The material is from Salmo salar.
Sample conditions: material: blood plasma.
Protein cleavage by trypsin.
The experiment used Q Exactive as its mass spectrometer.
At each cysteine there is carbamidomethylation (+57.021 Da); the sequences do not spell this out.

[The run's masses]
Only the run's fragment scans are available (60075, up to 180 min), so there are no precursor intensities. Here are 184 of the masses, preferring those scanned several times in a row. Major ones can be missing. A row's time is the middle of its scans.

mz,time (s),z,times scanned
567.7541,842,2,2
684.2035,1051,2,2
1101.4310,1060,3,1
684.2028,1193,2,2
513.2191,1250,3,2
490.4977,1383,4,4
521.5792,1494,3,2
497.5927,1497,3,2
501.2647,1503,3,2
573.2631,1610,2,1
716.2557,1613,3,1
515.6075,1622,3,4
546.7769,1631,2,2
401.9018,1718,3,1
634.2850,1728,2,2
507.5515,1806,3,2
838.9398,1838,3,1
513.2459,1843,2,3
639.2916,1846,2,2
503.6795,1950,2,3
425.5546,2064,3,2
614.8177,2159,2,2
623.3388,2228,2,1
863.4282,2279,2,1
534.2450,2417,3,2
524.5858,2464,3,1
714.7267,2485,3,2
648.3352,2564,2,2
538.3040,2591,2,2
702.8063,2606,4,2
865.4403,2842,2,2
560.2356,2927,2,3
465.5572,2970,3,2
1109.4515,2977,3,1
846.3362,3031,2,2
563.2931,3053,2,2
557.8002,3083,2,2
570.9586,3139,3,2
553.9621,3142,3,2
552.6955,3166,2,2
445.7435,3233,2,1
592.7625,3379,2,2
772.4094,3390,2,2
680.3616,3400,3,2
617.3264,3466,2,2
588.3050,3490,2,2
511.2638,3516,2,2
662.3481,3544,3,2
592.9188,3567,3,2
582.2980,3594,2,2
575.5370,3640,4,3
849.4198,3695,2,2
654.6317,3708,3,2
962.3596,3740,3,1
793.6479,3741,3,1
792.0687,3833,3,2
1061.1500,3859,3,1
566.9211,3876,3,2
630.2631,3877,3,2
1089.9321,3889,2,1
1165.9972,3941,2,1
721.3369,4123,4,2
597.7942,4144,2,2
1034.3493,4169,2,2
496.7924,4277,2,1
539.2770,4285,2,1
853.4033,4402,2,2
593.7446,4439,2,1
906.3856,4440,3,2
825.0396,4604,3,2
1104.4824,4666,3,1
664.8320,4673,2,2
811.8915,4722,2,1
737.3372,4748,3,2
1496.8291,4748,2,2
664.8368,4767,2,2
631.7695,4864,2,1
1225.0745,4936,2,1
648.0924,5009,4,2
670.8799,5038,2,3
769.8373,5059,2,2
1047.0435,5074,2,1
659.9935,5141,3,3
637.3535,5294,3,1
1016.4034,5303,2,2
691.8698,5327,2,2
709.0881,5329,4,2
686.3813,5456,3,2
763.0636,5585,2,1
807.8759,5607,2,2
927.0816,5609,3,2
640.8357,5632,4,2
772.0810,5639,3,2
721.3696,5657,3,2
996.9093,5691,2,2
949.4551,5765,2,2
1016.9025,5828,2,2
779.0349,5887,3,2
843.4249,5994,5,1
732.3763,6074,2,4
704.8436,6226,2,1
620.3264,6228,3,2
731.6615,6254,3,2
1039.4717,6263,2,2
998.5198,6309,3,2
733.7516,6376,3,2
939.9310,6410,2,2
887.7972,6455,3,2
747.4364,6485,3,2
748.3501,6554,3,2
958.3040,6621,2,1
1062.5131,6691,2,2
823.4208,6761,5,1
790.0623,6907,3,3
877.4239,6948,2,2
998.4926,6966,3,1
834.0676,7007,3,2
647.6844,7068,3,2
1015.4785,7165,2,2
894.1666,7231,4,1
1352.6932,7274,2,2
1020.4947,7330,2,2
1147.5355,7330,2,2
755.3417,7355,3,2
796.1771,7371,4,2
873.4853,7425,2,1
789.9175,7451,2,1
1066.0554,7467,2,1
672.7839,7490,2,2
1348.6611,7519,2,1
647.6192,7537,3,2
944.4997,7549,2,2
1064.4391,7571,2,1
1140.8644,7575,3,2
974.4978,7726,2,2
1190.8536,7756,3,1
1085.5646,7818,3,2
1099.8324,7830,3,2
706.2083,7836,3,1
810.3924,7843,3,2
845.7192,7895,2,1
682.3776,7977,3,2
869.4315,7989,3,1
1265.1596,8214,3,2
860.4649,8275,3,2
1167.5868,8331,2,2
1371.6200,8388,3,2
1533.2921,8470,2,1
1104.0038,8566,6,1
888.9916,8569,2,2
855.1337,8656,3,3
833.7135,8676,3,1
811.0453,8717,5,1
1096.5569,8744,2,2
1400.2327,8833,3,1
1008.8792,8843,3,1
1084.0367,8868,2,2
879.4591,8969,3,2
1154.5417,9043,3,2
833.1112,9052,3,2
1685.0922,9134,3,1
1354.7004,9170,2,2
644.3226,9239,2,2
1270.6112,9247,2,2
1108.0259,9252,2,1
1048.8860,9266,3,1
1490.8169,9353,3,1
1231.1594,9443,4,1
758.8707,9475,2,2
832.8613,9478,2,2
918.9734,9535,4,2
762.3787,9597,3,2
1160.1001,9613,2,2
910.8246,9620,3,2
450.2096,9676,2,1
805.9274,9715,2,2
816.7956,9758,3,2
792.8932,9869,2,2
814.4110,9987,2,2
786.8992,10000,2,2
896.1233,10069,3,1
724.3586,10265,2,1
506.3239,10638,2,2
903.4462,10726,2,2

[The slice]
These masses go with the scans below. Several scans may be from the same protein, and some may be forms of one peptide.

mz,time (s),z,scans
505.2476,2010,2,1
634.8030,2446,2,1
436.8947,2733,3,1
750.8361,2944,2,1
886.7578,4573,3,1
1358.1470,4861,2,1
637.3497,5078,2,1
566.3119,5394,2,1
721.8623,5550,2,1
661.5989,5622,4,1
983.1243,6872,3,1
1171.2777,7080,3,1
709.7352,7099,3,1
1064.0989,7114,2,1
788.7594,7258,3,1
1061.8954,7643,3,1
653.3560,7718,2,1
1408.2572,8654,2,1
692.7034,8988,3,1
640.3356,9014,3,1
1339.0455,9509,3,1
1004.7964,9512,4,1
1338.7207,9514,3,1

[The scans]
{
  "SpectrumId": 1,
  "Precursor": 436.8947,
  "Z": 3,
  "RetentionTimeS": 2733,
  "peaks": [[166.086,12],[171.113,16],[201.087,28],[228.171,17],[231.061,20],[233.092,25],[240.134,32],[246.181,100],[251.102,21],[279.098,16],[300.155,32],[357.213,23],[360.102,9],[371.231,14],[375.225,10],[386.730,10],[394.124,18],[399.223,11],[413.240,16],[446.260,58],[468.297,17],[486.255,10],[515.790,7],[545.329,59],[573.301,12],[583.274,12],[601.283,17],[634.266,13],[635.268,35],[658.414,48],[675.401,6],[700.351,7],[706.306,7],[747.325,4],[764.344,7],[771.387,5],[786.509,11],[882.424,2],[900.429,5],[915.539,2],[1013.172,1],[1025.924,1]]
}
First choice: YDDEKIVAEVK
Confidence: near certain, 99%
From: Apolipoprotein B-100 isoform X1 (apobb.1, A0A1S3M8X5)
Assigned peaks: 171.113 internal-VA, 201.087 internal-AE, 228.171 y2-H2O, 231.061 internal-DD, 246.181 y2, 251.102 a2, 279.098 b2, 300.155 internal-VAE, 357.213 y3-H2O, 360.102 internal-DDE, 371.231 internal-EKI, 375.225 y3, 394.124 b3, 399.223 internal-VAEV, 413.240 internal-IVAE, 446.260 y4, 486.255 internal-DEKI, 515.790 y9++, 545.329 y5, 573.301 y10++, 658.414 y6, 747.325 b6-NH3, 764.344 b6, 786.509 y7, 915.539 y8

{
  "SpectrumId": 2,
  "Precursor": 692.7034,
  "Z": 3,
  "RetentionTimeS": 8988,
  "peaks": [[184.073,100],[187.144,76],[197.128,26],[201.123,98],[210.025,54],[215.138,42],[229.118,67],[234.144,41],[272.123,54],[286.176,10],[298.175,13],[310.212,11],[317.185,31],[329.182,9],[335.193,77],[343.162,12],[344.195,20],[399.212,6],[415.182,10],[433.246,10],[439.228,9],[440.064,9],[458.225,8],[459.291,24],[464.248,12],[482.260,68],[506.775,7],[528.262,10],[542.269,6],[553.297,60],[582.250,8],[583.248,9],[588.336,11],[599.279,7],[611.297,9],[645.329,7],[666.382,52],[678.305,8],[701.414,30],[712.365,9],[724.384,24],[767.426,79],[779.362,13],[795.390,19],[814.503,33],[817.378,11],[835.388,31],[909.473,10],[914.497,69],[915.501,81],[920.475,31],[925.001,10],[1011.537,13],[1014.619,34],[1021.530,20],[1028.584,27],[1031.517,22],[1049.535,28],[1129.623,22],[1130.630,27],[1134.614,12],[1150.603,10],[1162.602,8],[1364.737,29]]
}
First choice: unknown

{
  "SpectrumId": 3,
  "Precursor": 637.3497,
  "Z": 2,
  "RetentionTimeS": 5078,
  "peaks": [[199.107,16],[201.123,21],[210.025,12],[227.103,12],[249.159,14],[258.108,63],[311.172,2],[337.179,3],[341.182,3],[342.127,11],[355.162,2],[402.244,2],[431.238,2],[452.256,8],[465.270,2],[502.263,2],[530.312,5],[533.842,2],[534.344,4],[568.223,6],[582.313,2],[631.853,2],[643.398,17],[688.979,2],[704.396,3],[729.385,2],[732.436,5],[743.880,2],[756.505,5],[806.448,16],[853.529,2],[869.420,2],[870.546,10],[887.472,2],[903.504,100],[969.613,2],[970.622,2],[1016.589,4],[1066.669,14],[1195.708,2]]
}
First choice: AADIPYLQNLR
Confidence: near certain, 99%
From: Apolipoprotein B-100 isoform X1 (apobb.1, A0A1S3M8X5)
Assigned peaks: 258.108 b3, 402.244 y3, 452.256 y7++, 502.263 internal-PYLQ, 530.312 y4, 643.398 y5, 806.448 y6, 903.504 y7, 1016.589 y8

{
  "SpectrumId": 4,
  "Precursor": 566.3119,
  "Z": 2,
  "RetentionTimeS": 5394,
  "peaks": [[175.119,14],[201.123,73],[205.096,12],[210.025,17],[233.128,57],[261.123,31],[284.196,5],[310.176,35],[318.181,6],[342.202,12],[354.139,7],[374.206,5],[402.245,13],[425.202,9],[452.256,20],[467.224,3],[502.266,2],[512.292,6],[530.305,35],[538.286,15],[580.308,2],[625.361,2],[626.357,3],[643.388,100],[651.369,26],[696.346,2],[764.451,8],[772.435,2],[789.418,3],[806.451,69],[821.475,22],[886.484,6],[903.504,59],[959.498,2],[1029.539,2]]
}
Relative to scan 3, this peptide measures about 142.08 Da lighter. The peaks in common include scan 3's y3, y4, y5, y6, y7 and y7++.
First choice: DIPYLQNLR
Confidence: near certain, 99%
From: Apolipoprotein B-100 isoform X1 (apobb.1, A0A1S3M8X5)
Assigned peaks: 175.119 y1, 201.123 a2, 233.128 internal-PY-CO, 261.123 internal-PY, 374.206 internal-IPY, 402.245 y3, 452.256 y7++, 502.266 internal-PYLQ, 512.292 y4-H2O, 530.305 y4, 626.357 y5-NH3, 643.388 y5, 789.418 y6-NH3, 806.451 y6, 886.484 y7-NH3, 903.504 y7

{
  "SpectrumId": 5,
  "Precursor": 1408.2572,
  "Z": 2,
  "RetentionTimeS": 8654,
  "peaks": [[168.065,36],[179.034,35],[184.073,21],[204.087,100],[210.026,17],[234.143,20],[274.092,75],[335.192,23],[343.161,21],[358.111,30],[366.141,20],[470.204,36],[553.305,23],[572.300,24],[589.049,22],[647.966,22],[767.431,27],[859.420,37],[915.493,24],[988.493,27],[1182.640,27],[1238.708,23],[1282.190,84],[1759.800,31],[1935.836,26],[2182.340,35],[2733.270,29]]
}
First choice: SALNDMKVENANALTITLFTLAFTSK as its M+2 isotope
Confidence: toss-up, 55%
Not ruled out: other [toss-up, 45%]
From: Apolipoprotein B-100 isoform X1 (apobb.1, A0A1S3M8X5), if the peptide is right
Assigned peaks: 234.143 y2, 335.192 y3, 553.305 y5, 767.431 y7, 859.420 b8, 988.493 b9

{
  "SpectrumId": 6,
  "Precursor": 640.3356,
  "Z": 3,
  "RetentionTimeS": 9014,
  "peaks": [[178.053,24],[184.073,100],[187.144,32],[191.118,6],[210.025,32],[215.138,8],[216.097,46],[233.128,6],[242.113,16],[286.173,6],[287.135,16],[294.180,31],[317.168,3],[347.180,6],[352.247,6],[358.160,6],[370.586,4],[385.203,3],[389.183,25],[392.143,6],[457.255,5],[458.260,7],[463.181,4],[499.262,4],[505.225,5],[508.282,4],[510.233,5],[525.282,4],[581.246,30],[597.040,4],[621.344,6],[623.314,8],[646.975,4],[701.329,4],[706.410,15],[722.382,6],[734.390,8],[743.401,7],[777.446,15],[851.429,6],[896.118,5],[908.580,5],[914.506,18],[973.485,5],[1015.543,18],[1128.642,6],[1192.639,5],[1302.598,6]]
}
First choice: TNAFEDILTHAAELVFK
Confidence: near certain, 99%
From: Apolipoprotein B-100 isoform X1 (apobb.1, A0A1S3M8X5)
Assigned peaks: 216.097 b2, 287.135 b3, 294.180 y2, 358.160 internal-EDI, 392.143 internal-FED, 463.181 internal-AFED, 505.225 internal-FEDI, 508.282 y9++, 706.410 y6, 734.390 y13-H2O++, 743.401 y13++, 777.446 y7, 914.506 y8, 1015.543 y9, 1128.642 y10

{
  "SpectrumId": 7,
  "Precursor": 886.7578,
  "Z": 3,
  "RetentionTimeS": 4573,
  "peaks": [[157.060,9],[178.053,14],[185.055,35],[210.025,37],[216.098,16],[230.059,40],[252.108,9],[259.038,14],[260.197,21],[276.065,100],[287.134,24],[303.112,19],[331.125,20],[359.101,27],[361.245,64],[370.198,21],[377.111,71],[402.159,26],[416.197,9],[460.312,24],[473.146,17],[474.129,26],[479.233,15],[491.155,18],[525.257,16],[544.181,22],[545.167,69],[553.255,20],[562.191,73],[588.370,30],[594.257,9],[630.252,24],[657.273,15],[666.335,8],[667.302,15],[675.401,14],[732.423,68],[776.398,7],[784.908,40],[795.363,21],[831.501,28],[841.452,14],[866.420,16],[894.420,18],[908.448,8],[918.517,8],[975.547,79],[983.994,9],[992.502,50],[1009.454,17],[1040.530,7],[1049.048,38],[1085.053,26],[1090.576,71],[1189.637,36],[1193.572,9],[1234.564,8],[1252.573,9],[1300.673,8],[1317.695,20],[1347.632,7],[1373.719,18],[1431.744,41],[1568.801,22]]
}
First choice: CDTNALGMNIHNQVDGSVGSGAVTIK
Confidence: near certain, 99%
From: Apolipoprotein B-100 isoform X1 (apobb.1, A0A1S3M8X5)
Assigned peaks: 216.098 internal-TN, 252.108 internal-HN, 260.197 y2, 276.065 b2, 287.134 internal-TNA, 303.112 internal-GMN, 331.125 internal-DTN, 359.101 b3-H2O, 361.245 y3, 377.111 b3, 402.159 internal-DTNA, 416.197 internal-LGMN, 460.312 y4, 473.146 b4-H2O, 474.129 b4-NH3, 479.233 internal-NIHN, 491.155 b4, 544.181 b5-H2O, 545.167 b5-NH3, 562.191 b5, 588.370 y6, 657.273 b6-H2O, 675.401 y7, 732.423 y8, 776.398 y16-NH3++, 784.908 y16++, 831.501 y9, 841.452 y17++, 918.517 y10, 975.547 y11, 983.994 y20-NH3++, 992.502 y20++, 1040.530 y21-NH3++, 1049.048 y21++, 1090.576 y12, 1189.637 y13, 1300.673 y14-NH3, 1317.695 y14, 1431.744 y15, 1568.801 y16

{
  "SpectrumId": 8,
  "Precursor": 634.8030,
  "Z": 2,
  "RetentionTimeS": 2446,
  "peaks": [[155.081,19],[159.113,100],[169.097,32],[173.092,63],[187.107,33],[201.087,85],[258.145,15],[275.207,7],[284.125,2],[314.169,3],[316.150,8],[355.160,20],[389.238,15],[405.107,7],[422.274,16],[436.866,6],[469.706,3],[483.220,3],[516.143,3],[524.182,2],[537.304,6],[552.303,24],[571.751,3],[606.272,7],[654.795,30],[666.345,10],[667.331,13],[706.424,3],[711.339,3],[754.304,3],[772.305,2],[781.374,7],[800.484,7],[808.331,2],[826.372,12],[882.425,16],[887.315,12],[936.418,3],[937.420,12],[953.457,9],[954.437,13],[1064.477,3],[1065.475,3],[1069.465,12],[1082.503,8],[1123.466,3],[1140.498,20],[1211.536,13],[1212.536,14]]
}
First choice: SVEATN(+0.98)NYLEK
Confidence: toss-up, 60%
Not ruled out: SVEATNN(+0.98)YLEK [long shot, 35%]
From: Apolipoprotein B-100 isoform X1 (apobb.1, A0A1S3M8X5)
Assigned peaks, taking the likeliest candidate: 159.113 a2, 169.097 b2-H2O, 187.107 b2, 258.145 y2-H2O, 316.150 b3, 389.238 y3, 552.303 y4, 666.345 y5, 781.374 y6, 882.425 y7, 953.457 y8, 1064.477 y9-H2O, 1065.475 y9-NH3, 1082.503 y9

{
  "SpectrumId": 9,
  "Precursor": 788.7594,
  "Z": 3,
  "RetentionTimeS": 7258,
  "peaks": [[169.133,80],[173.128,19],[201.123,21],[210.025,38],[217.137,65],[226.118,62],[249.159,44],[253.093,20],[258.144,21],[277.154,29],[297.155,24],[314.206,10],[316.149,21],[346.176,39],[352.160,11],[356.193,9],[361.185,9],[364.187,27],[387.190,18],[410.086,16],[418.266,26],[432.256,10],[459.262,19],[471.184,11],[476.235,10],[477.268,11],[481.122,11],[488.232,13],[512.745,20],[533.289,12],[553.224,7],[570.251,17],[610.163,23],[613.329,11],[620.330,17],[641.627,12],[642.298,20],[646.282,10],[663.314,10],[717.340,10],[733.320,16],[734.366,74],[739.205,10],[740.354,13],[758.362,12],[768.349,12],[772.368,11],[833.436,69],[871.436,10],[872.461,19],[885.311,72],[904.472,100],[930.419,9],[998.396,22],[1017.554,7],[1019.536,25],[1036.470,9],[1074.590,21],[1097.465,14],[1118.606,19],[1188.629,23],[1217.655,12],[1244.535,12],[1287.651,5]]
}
First choice: IYSLLTASLDVNGLAVNSDATVK
Confidence: near certain, 99%
From: Apolipoprotein B-100 isoform X1 (apobb.1, A0A1S3M8X5)
Assigned peaks: 201.123 y4-NH3++, 249.159 a2, 258.144 y5-H2O++, 277.154 b2, 314.206 internal-SLL, 316.149 internal-SLD, 346.176 b3-H2O, 356.193 internal-NGLA, 364.187 b3, 387.190 internal-ASLD, 418.266 y4, 459.262 b4-H2O, 477.268 b4, 533.289 y5, 620.330 y6, 717.340 y7-NH3, 734.366 y7, 833.436 y8, 904.472 y9, 1017.554 y10, 1074.590 y11, 1188.629 y12

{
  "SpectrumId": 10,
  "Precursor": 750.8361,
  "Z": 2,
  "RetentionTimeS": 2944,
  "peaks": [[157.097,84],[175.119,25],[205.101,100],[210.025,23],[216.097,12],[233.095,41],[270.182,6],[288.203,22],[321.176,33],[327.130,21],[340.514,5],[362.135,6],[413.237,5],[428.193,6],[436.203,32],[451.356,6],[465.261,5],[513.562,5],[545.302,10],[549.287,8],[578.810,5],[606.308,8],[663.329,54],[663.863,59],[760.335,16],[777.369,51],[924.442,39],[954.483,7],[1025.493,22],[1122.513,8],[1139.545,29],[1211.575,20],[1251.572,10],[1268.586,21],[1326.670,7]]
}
First choice: TMENTFNGGIDSSK
Confidence: near certain, 99%
From: Apolipoprotein B-100 isoform X1 (apobb.1, A0A1S3M8X5)
Assigned peaks: 205.101 a2, 216.097 internal-NT, 233.095 b2, 321.176 y3, 362.135 b3, 436.203 y4, 549.287 y5, 606.308 y6, 663.329 y7, 777.369 y8, 924.442 y9, 1025.493 y10, 1122.513 y11-NH3, 1268.586 y12

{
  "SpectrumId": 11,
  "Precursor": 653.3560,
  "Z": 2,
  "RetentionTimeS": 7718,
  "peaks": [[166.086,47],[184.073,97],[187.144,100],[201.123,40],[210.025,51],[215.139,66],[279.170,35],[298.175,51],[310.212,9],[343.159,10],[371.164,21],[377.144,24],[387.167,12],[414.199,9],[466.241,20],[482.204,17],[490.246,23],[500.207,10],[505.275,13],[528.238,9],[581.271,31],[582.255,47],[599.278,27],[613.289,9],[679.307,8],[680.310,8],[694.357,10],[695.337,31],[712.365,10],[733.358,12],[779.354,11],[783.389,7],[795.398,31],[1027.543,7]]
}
First choice: VENANALTITLF
Confidence: near certain, 99%
From: Apolipoprotein B-100 isoform X1 (apobb.1, A0A1S3M8X5)
Assigned peaks: 166.086 y1, 201.123 a2, 279.170 y2, 343.159 b3, 371.164 internal-NANA, 414.199 b4, 528.238 b5, 581.271 b6-H2O, 582.255 b6-NH3, 599.278 b6, 694.357 b7-H2O, 695.337 b7-NH3, 712.365 b7, 795.398 b8-H2O, 1027.543 b10

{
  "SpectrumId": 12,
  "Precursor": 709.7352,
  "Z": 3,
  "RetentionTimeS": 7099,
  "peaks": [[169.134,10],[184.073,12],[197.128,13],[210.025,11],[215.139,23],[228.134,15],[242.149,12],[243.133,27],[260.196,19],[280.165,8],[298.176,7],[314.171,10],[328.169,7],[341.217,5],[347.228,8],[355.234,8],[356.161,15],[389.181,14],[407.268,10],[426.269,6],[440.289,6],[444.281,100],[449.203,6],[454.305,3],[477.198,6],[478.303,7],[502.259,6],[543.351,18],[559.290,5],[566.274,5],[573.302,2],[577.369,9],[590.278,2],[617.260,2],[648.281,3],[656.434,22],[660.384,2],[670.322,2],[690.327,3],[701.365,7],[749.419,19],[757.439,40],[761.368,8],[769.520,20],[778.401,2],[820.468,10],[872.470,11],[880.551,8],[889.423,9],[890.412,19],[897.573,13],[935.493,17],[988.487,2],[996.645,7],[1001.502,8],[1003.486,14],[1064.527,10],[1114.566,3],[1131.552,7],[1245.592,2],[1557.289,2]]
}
First choice: IEAMKDAMLQVQLLVPSIK
Confidence: near certain, 99%
From: Apolipoprotein B-100 isoform X1 (apobb.1, A0A1S3M8X5)
Assigned peaks: 169.134 internal-VP-CO, 197.128 internal-VP, 215.139 a2, 228.134 internal-QV, 242.149 internal-LQ, 243.133 b2, 260.196 y2, 280.165 internal-PSI-H2O, 298.176 internal-PSI, 314.171 b3, 341.217 internal-LQV, 347.228 y3, 355.234 internal-QLL, 426.269 y4-H2O, 440.289 y8-H2O++, 444.281 y4, 454.305 internal-VQLL, 502.259 b9++, 543.351 y5, 566.274 b10++, 573.302 b5, 656.434 y6, 670.322 b6-H2O, 769.520 y7, 880.551 y8-NH3, 890.412 b8, 897.573 y8, 996.645 y9, 1003.486 b9, 1131.552 b10

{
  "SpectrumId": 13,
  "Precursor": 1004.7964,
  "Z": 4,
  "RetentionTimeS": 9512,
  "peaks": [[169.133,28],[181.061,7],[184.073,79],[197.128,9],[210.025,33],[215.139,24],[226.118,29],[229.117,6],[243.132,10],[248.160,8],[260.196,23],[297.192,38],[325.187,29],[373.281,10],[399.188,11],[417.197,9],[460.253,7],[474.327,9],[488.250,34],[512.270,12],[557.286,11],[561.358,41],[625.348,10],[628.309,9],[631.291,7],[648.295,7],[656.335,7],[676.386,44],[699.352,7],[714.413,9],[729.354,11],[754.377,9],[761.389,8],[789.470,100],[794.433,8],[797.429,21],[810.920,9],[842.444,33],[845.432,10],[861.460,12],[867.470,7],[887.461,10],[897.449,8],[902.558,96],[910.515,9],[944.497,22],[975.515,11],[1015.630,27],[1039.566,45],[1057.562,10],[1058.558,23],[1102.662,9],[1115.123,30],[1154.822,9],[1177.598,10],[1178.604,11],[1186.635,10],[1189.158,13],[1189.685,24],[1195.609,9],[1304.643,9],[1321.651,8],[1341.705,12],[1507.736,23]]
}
First choice: AGPVYGTTITTQSFTIFPFRPEAVIESSLIIDSTILK as its M+3 isotope
Confidence: very likely, 90%
From: Apolipoprotein B-100 isoform X1 (apobb.1, A0A1S3M8X5)
Assigned peaks: 169.133 internal-PV-CO, 197.128 internal-PV, 215.139 internal-TI, 226.118 b3, 229.117 internal-ID, 243.132 internal-IE, 260.196 y2, 297.192 a4, 325.187 b4, 373.281 y3, 417.197 internal-IESS, 460.253 a5, 474.327 y4, 488.250 b5, 561.358 y5, 628.309 b7-H2O, 676.386 y6, 729.354 b8-H2O, 789.470 y7, 842.444 b9-H2O, 902.558 y8, 1015.630 y9, 1102.662 y10, 1507.736 b15-H2O

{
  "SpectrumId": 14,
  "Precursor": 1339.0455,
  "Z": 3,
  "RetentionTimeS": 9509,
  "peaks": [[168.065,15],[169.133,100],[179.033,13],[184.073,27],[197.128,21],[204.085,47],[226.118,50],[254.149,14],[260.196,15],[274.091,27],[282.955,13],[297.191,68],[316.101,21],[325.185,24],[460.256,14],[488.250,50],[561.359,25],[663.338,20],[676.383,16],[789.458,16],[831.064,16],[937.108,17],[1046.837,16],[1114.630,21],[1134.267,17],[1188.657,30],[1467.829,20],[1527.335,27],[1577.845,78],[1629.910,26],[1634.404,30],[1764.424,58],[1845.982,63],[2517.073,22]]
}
First choice: AGPVYGTTITTQ(+0.98)SFTIFPFRPEAVIESSLIIDSTILK as its M+1 isotope
Confidence: very likely, 90%
From: Apolipoprotein B-100 isoform X1 (apobb.1, A0A1S3M8X5)
Assigned peaks: 226.118 b3, 254.149 internal-GPV, 260.196 y2, 297.191 a4, 325.185 b4, 460.256 a5, 488.250 b5, 561.359 y5, 676.383 y6, 1114.630 y20++, 1527.335 y27++, 1577.845 y28++, 1634.404 y29++

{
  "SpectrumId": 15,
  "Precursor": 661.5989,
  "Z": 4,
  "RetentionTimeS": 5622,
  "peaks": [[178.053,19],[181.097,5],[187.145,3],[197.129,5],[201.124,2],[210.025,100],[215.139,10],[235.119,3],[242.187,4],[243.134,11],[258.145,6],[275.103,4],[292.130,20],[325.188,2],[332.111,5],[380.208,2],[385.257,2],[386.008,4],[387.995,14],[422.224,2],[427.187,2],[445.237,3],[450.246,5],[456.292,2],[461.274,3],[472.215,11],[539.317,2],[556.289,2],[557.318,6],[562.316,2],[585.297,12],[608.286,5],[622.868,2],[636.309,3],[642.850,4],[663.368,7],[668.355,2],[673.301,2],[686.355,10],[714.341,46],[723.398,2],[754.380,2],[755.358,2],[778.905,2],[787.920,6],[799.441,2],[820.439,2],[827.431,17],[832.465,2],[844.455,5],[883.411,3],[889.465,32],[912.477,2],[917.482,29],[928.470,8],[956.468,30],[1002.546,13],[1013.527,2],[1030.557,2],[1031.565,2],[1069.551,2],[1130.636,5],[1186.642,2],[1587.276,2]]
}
First choice: RGEELELELESDIKLPETTSVQK
Confidence: near certain, 99%
From: Apolipoprotein B-100 isoform X1 (apobb.1, A0A1S3M8X5)
Assigned peaks: 215.139 internal-EL-CO, 242.187 internal-IK, 243.134 internal-EL, 258.145 y2-NH3, 332.111 internal-ESD, 445.237 y8++, 461.274 y4, 472.215 b4, 557.318 y10-NH3++, 562.316 y5, 585.297 b5, 663.368 y6, 714.341 b6, 723.398 y13++, 778.905 y14-H2O++, 787.920 y14++, 827.431 b7, 844.455 y15++, 889.465 y8, 917.482 b16-H2O++, 928.470 a8, 956.468 b8, 1002.546 y9, 1069.551 b9, 1130.636 y10

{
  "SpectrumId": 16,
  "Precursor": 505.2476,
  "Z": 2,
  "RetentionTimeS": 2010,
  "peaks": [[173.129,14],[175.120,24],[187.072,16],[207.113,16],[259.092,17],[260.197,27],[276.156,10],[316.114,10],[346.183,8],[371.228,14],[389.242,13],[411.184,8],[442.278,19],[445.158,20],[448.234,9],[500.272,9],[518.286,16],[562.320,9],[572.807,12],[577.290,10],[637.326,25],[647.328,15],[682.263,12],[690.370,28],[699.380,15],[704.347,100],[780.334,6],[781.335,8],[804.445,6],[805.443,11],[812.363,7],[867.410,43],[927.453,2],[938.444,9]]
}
First choice: AAYGEEELK
Confidence: near certain, 99%
From: Apolipoprotein B-100 isoform X1 (apobb.1, A0A1S3M8X5)
Assigned peaks: 187.072 internal-GE, 259.092 internal-EE, 260.197 y2, 316.114 internal-GEE, 371.228 y3-H2O, 389.242 y3, 445.158 internal-GEEE, 500.272 y4-H2O, 518.286 y4, 647.328 y5, 704.347 y6, 867.410 y7, 938.444 y8

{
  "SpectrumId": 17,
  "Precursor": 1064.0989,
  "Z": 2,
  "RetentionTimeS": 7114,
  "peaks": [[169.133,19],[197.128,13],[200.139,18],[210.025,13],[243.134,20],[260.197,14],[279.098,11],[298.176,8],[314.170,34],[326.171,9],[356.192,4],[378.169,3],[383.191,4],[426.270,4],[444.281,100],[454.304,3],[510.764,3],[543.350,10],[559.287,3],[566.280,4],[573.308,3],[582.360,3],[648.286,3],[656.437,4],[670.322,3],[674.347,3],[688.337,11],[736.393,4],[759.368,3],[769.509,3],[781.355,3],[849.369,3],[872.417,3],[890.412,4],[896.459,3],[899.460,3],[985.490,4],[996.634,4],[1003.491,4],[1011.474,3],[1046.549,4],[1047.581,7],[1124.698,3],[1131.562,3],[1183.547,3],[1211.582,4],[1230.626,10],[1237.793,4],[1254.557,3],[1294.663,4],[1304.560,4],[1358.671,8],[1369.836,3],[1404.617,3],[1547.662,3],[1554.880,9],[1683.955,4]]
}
Same neutral mass as scan 12, in a different charge state and at about the same time. Recurring here: that scan's b10, b10++, y2, y4, y5, y6, y7 and y9.
First choice: IEAMKDAMLQVQLLVPSIK
Confidence: near certain, 99%
From: Apolipoprotein B-100 isoform X1 (apobb.1, A0A1S3M8X5)
Assigned peaks: 169.133 internal-VP-CO, 197.128 internal-VP, 243.134 b2, 260.197 y2, 298.176 internal-PSI, 314.170 b3, 356.192 internal-QVQ, 426.270 y4-H2O, 444.281 y4, 454.304 internal-VQLL, 543.350 y5, 566.280 b10++, 573.308 b5, 656.437 y6, 670.322 b6-H2O, 688.337 b6, 736.393 b13++, 759.368 b7, 769.509 y7, 872.417 b8-H2O, 890.412 b8, 985.490 b9-H2O, 996.634 y9, 1003.491 b9, 1124.698 y10, 1131.562 b10, 1230.626 b11, 1237.793 y11, 1358.671 b12, 1554.880 y14

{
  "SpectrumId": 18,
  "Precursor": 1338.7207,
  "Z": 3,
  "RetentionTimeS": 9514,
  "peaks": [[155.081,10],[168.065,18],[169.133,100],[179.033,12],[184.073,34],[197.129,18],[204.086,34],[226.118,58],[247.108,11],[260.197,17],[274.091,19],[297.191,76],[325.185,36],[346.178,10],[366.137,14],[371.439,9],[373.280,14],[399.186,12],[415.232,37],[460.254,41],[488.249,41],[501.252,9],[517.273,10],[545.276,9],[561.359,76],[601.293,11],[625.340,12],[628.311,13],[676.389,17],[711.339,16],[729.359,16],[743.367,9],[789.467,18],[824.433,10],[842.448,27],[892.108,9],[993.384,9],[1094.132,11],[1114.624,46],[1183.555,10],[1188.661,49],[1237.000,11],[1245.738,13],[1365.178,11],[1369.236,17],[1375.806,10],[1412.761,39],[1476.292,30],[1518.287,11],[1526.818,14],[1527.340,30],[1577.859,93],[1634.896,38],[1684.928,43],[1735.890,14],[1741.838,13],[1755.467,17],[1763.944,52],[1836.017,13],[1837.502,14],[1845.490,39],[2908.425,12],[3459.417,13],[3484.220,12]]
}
First choice: no peptide assigned

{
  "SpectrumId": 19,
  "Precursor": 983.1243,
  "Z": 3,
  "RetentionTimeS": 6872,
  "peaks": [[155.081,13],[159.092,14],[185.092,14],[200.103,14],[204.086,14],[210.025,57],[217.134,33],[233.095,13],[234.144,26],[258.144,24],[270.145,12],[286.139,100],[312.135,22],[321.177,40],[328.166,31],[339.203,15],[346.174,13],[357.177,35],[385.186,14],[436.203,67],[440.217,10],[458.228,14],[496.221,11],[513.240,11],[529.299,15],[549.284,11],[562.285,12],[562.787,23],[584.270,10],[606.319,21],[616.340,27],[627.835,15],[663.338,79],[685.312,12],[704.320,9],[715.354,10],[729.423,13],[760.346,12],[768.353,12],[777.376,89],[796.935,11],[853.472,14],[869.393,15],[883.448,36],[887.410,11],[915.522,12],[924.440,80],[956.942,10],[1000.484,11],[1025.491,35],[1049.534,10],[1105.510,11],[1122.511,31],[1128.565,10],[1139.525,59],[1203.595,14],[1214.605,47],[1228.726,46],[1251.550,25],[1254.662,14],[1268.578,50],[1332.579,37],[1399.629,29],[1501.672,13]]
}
Against scan 10, the neutral mass is about 1446.69 Da heavier. Shared peaks include scan 10's y4, y5, y6, y7, y8, y9, y10 and y12.
First choice: DGLATSGTTTLQGPFTMENTFNGGIDSSK
Confidence: near certain, 99%
From: Apolipoprotein B-100 isoform X1 (apobb.1, A0A1S3M8X5)
Assigned peaks: 155.081 internal-GP, 233.095 internal-TM, 234.144 y2, 258.144 a3, 286.139 b3, 321.177 y3, 328.166 internal-PFT-H2O, 346.174 internal-PFT, 357.177 b4, 436.203 y4, 440.217 b5-H2O, 458.228 b5, 513.240 y10++, 549.284 y5, 584.270 b7-H2O, 606.319 y6, 663.338 y7, 685.312 b8-H2O, 760.346 y8-NH3, 777.376 y8, 887.410 b10-H2O, 924.440 y9, 956.942 y18-NH3++, 1000.484 b11-H2O, 1025.491 y10, 1122.511 y11-NH3, 1128.565 b12-H2O, 1139.525 y11, 1203.595 b13, 1251.550 y12-NH3, 1268.578 y12, 1399.629 y13

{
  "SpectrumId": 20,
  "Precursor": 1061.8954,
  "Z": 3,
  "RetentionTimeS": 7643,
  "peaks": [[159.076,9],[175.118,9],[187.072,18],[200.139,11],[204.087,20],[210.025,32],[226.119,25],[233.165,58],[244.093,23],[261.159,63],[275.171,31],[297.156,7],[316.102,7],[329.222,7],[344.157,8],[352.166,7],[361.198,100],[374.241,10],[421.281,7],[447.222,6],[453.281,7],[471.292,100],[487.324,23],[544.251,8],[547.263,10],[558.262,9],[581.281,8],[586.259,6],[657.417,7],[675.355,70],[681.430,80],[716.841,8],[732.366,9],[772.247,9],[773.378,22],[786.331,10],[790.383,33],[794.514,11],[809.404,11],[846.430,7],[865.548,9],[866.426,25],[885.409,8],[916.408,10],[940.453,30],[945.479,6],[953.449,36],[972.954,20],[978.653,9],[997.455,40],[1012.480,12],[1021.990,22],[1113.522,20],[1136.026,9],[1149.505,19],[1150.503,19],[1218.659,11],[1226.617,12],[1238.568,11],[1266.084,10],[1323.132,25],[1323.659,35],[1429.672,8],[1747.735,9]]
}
First choice: LFLNAEATAAYHFNN(+0.98)EHIFIAIPLPLGGK as its M+1 isotope
Confidence: long shot, 30%
Not ruled out: LFLN(+0.98)AEATAAYHFNNEHIFIAIPLPLGGK as its M+1 isotope [long shot, 30%]; LFLNAEATAAYHFN(+0.98)NEHIFIAIPLPLGGK as its M+1 isotope [long shot, 25%]; other [long shot, 15%]
From: Apolipoprotein B-100 isoform X1 (apobb.1, A0A1S3M8X5)
Assigned peaks, taking the likeliest candidate: 233.165 a2, 261.159 b2, 374.241 b3, 421.281 internal-IPLP, 471.292 y5, 681.430 y7, 716.841 b13-NH3++, 773.378 b14-H2O++, 794.514 y8, 865.548 y9, 972.954 b17++, 978.653 y10

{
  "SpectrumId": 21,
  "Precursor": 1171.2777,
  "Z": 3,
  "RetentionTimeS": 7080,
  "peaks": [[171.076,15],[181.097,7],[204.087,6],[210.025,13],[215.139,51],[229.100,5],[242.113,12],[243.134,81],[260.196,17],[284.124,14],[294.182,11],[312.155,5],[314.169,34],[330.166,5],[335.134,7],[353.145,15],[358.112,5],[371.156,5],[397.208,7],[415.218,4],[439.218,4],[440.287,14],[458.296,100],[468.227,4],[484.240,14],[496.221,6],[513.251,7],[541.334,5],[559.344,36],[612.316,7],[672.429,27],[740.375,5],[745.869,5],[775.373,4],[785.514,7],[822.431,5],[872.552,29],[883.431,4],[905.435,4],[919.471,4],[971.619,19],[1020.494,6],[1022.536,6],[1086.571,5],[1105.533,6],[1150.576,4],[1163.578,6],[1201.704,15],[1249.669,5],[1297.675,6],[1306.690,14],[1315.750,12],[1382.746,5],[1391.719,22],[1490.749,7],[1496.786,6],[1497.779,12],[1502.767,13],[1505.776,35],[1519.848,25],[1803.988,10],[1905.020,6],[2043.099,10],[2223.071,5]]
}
First choice: IEATSPMGLNVN(+0.98)LEHTGQVGFNTEVSILTPTLK
Confidence: likely, 65%
Not ruled out: IEATSPMGLN(+0.98)VNLEHTGQVGFNTEVSILTPTLK [long shot, 15%]; other [long shot, 20%]
From: Apolipoprotein B-100 isoform X1 (apobb.1, A0A1S3M8X5), if the peptide is right
Assigned peaks, taking the likeliest candidate: 215.139 a2, 229.100 internal-PM, 243.134 b2, 260.196 y2, 312.155 internal-TEV-H2O, 314.169 b3, 330.166 internal-TEV, 397.208 b4-H2O, 415.218 b4, 440.287 y4-H2O, 458.296 y4, 484.240 b5-H2O, 513.251 internal-PMGLN, 541.334 y5-H2O, 559.344 y5, 612.316 internal-PMGLNV, 672.429 y6, 785.514 y7, 872.552 y8, 883.431 b17++, 971.619 y9, 1201.704 y11, 1249.669 y23++, 1297.675 y24-H2O++, 1306.690 y24++, 1315.750 y12, 1382.746 y26-H2O++, 1391.719 y26++, 1496.786 y28-H2O++, 1505.776 y28++, 1519.848 y14, 1803.988 y17, 1905.020 y18

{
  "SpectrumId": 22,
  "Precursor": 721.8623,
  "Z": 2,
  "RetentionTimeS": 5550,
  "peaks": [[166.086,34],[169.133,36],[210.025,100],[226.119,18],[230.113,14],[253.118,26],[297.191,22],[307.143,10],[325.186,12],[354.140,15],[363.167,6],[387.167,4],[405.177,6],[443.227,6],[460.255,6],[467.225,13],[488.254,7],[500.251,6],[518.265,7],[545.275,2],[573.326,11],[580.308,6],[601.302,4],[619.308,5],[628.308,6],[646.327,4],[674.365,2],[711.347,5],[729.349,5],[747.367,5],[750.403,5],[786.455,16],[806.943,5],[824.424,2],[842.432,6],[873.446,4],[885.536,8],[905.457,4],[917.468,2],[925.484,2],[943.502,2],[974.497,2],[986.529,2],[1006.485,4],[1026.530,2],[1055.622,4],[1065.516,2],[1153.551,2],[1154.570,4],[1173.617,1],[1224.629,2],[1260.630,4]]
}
First choice: AGPVYGTTITTQSF
Confidence: near certain, 99%
From: Apolipoprotein B-100 isoform X1 (apobb.1, A0A1S3M8X5)
Assigned peaks: 166.086 y1, 226.119 b3, 253.118 y2, 297.191 a4, 325.186 b4, 363.167 y3-H2O, 460.255 a5, 488.254 b5, 545.275 b6, 619.308 internal-PVYGTT, 628.308 b7-H2O, 729.349 b8-H2O, 747.367 b8

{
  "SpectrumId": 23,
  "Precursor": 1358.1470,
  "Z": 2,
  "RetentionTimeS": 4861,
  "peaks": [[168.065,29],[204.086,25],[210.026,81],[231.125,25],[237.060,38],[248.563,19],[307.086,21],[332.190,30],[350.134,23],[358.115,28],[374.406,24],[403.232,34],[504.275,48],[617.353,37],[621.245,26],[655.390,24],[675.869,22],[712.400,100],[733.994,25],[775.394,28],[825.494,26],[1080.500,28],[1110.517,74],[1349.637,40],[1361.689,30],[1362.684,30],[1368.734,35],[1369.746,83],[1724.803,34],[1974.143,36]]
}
First choice: AAYGEEELKHTYEIN(+0.98)YADLTANAK
Confidence: likely, 70%
Not ruled out: AAYGEEELKHTYEINYADLTANAK as its M+1 isotope [long shot, 15%]
From: Apolipoprotein B-100 isoform X1 (apobb.1, A0A1S3M8X5)
Assigned peaks, taking the likeliest candidate: 332.190 y3, 350.134 internal-YGE, 403.232 y4, 504.275 y5, 617.353 y6, 621.245 b6, 1110.517 b10-H2O, 1349.637 prec-NH3++, 1724.803 y15

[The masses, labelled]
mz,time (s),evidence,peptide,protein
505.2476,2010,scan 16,AAYGEEELK,apobb.1
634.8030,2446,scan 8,SVEATN(+0.98)NYLEK (site uncertain),apobb.1
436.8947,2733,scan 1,YDDEKIVAEVK,apobb.1
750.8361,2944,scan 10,TMENTFNGGIDSSK,apobb.1
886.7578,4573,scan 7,CDTNALGMNIHNQVDGSVGSGAVTIK,apobb.1
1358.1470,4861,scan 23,AAYGEEELKHTYEIN(+0.98)YADLTANAK (uncertain),apobb.1
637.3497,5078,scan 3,AADIPYLQNLR,apobb.1
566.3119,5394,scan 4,DIPYLQNLR,apobb.1
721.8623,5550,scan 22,AGPVYGTTITTQSF,apobb.1
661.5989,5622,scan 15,RGEELELELESDIKLPETTSVQK,apobb.1
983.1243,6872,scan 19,DGLATSGTTTLQGPFTMENTFNGGIDSSK,apobb.1
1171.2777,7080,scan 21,IEATSPMGLNVN(+0.98)LEHTGQVGFNTEVSILTPTLK (uncertain),"apobb.1, if the peptide is right"
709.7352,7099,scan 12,IEAMKDAMLQVQLLVPSIK,apobb.1
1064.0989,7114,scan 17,IEAMKDAMLQVQLLVPSIK,apobb.1
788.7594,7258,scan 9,IYSLLTASLDVNGLAVNSDATVK,apobb.1
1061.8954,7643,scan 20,LFLNAEATAAYHFNN(+0.98)EHIFIAIPLPLGGK as its M+1 isotope (uncertain),apobb.1
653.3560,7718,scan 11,VENANALTITLF,apobb.1
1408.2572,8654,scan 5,SALNDMKVENANALTITLFTLAFTSK as its M+2 isotope (uncertain),"apobb.1, if the peptide is right"
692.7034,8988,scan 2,unknown,-
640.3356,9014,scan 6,TNAFEDILTHAAELVFK,apobb.1
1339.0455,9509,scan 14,AGPVYGTTITTQ(+0.98)SFTIFPFRPEAVIESSLIIDSTILK as its M+1 isotope,apobb.1
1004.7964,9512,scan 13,AGPVYGTTITTQSFTIFPFRPEAVIESSLIIDSTILK as its M+3 isotope,apobb.1
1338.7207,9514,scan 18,unknown,-

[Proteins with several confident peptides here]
- Scans 1, 3, 4, 6, 7, 8, 9, 10, 11, 12, 13, 14, 15, 16, 17, 19, 20, 22 and 23: 17 peptides of Apolipoprotein B-100 isoform X1 (apobb.1, A0A1S3M8X5). These scans cover residues 1089-1107, 1118-1140, 1145-1155, 1198-1208, 1210-1220, 1233-1261, 1457-1493, 1513-1529, 1537-1562, 1574-1596, 1613-1641, 1657-1668 and 1735-1758 of its 3630 residues. Scans 5 and 21 may belong here too.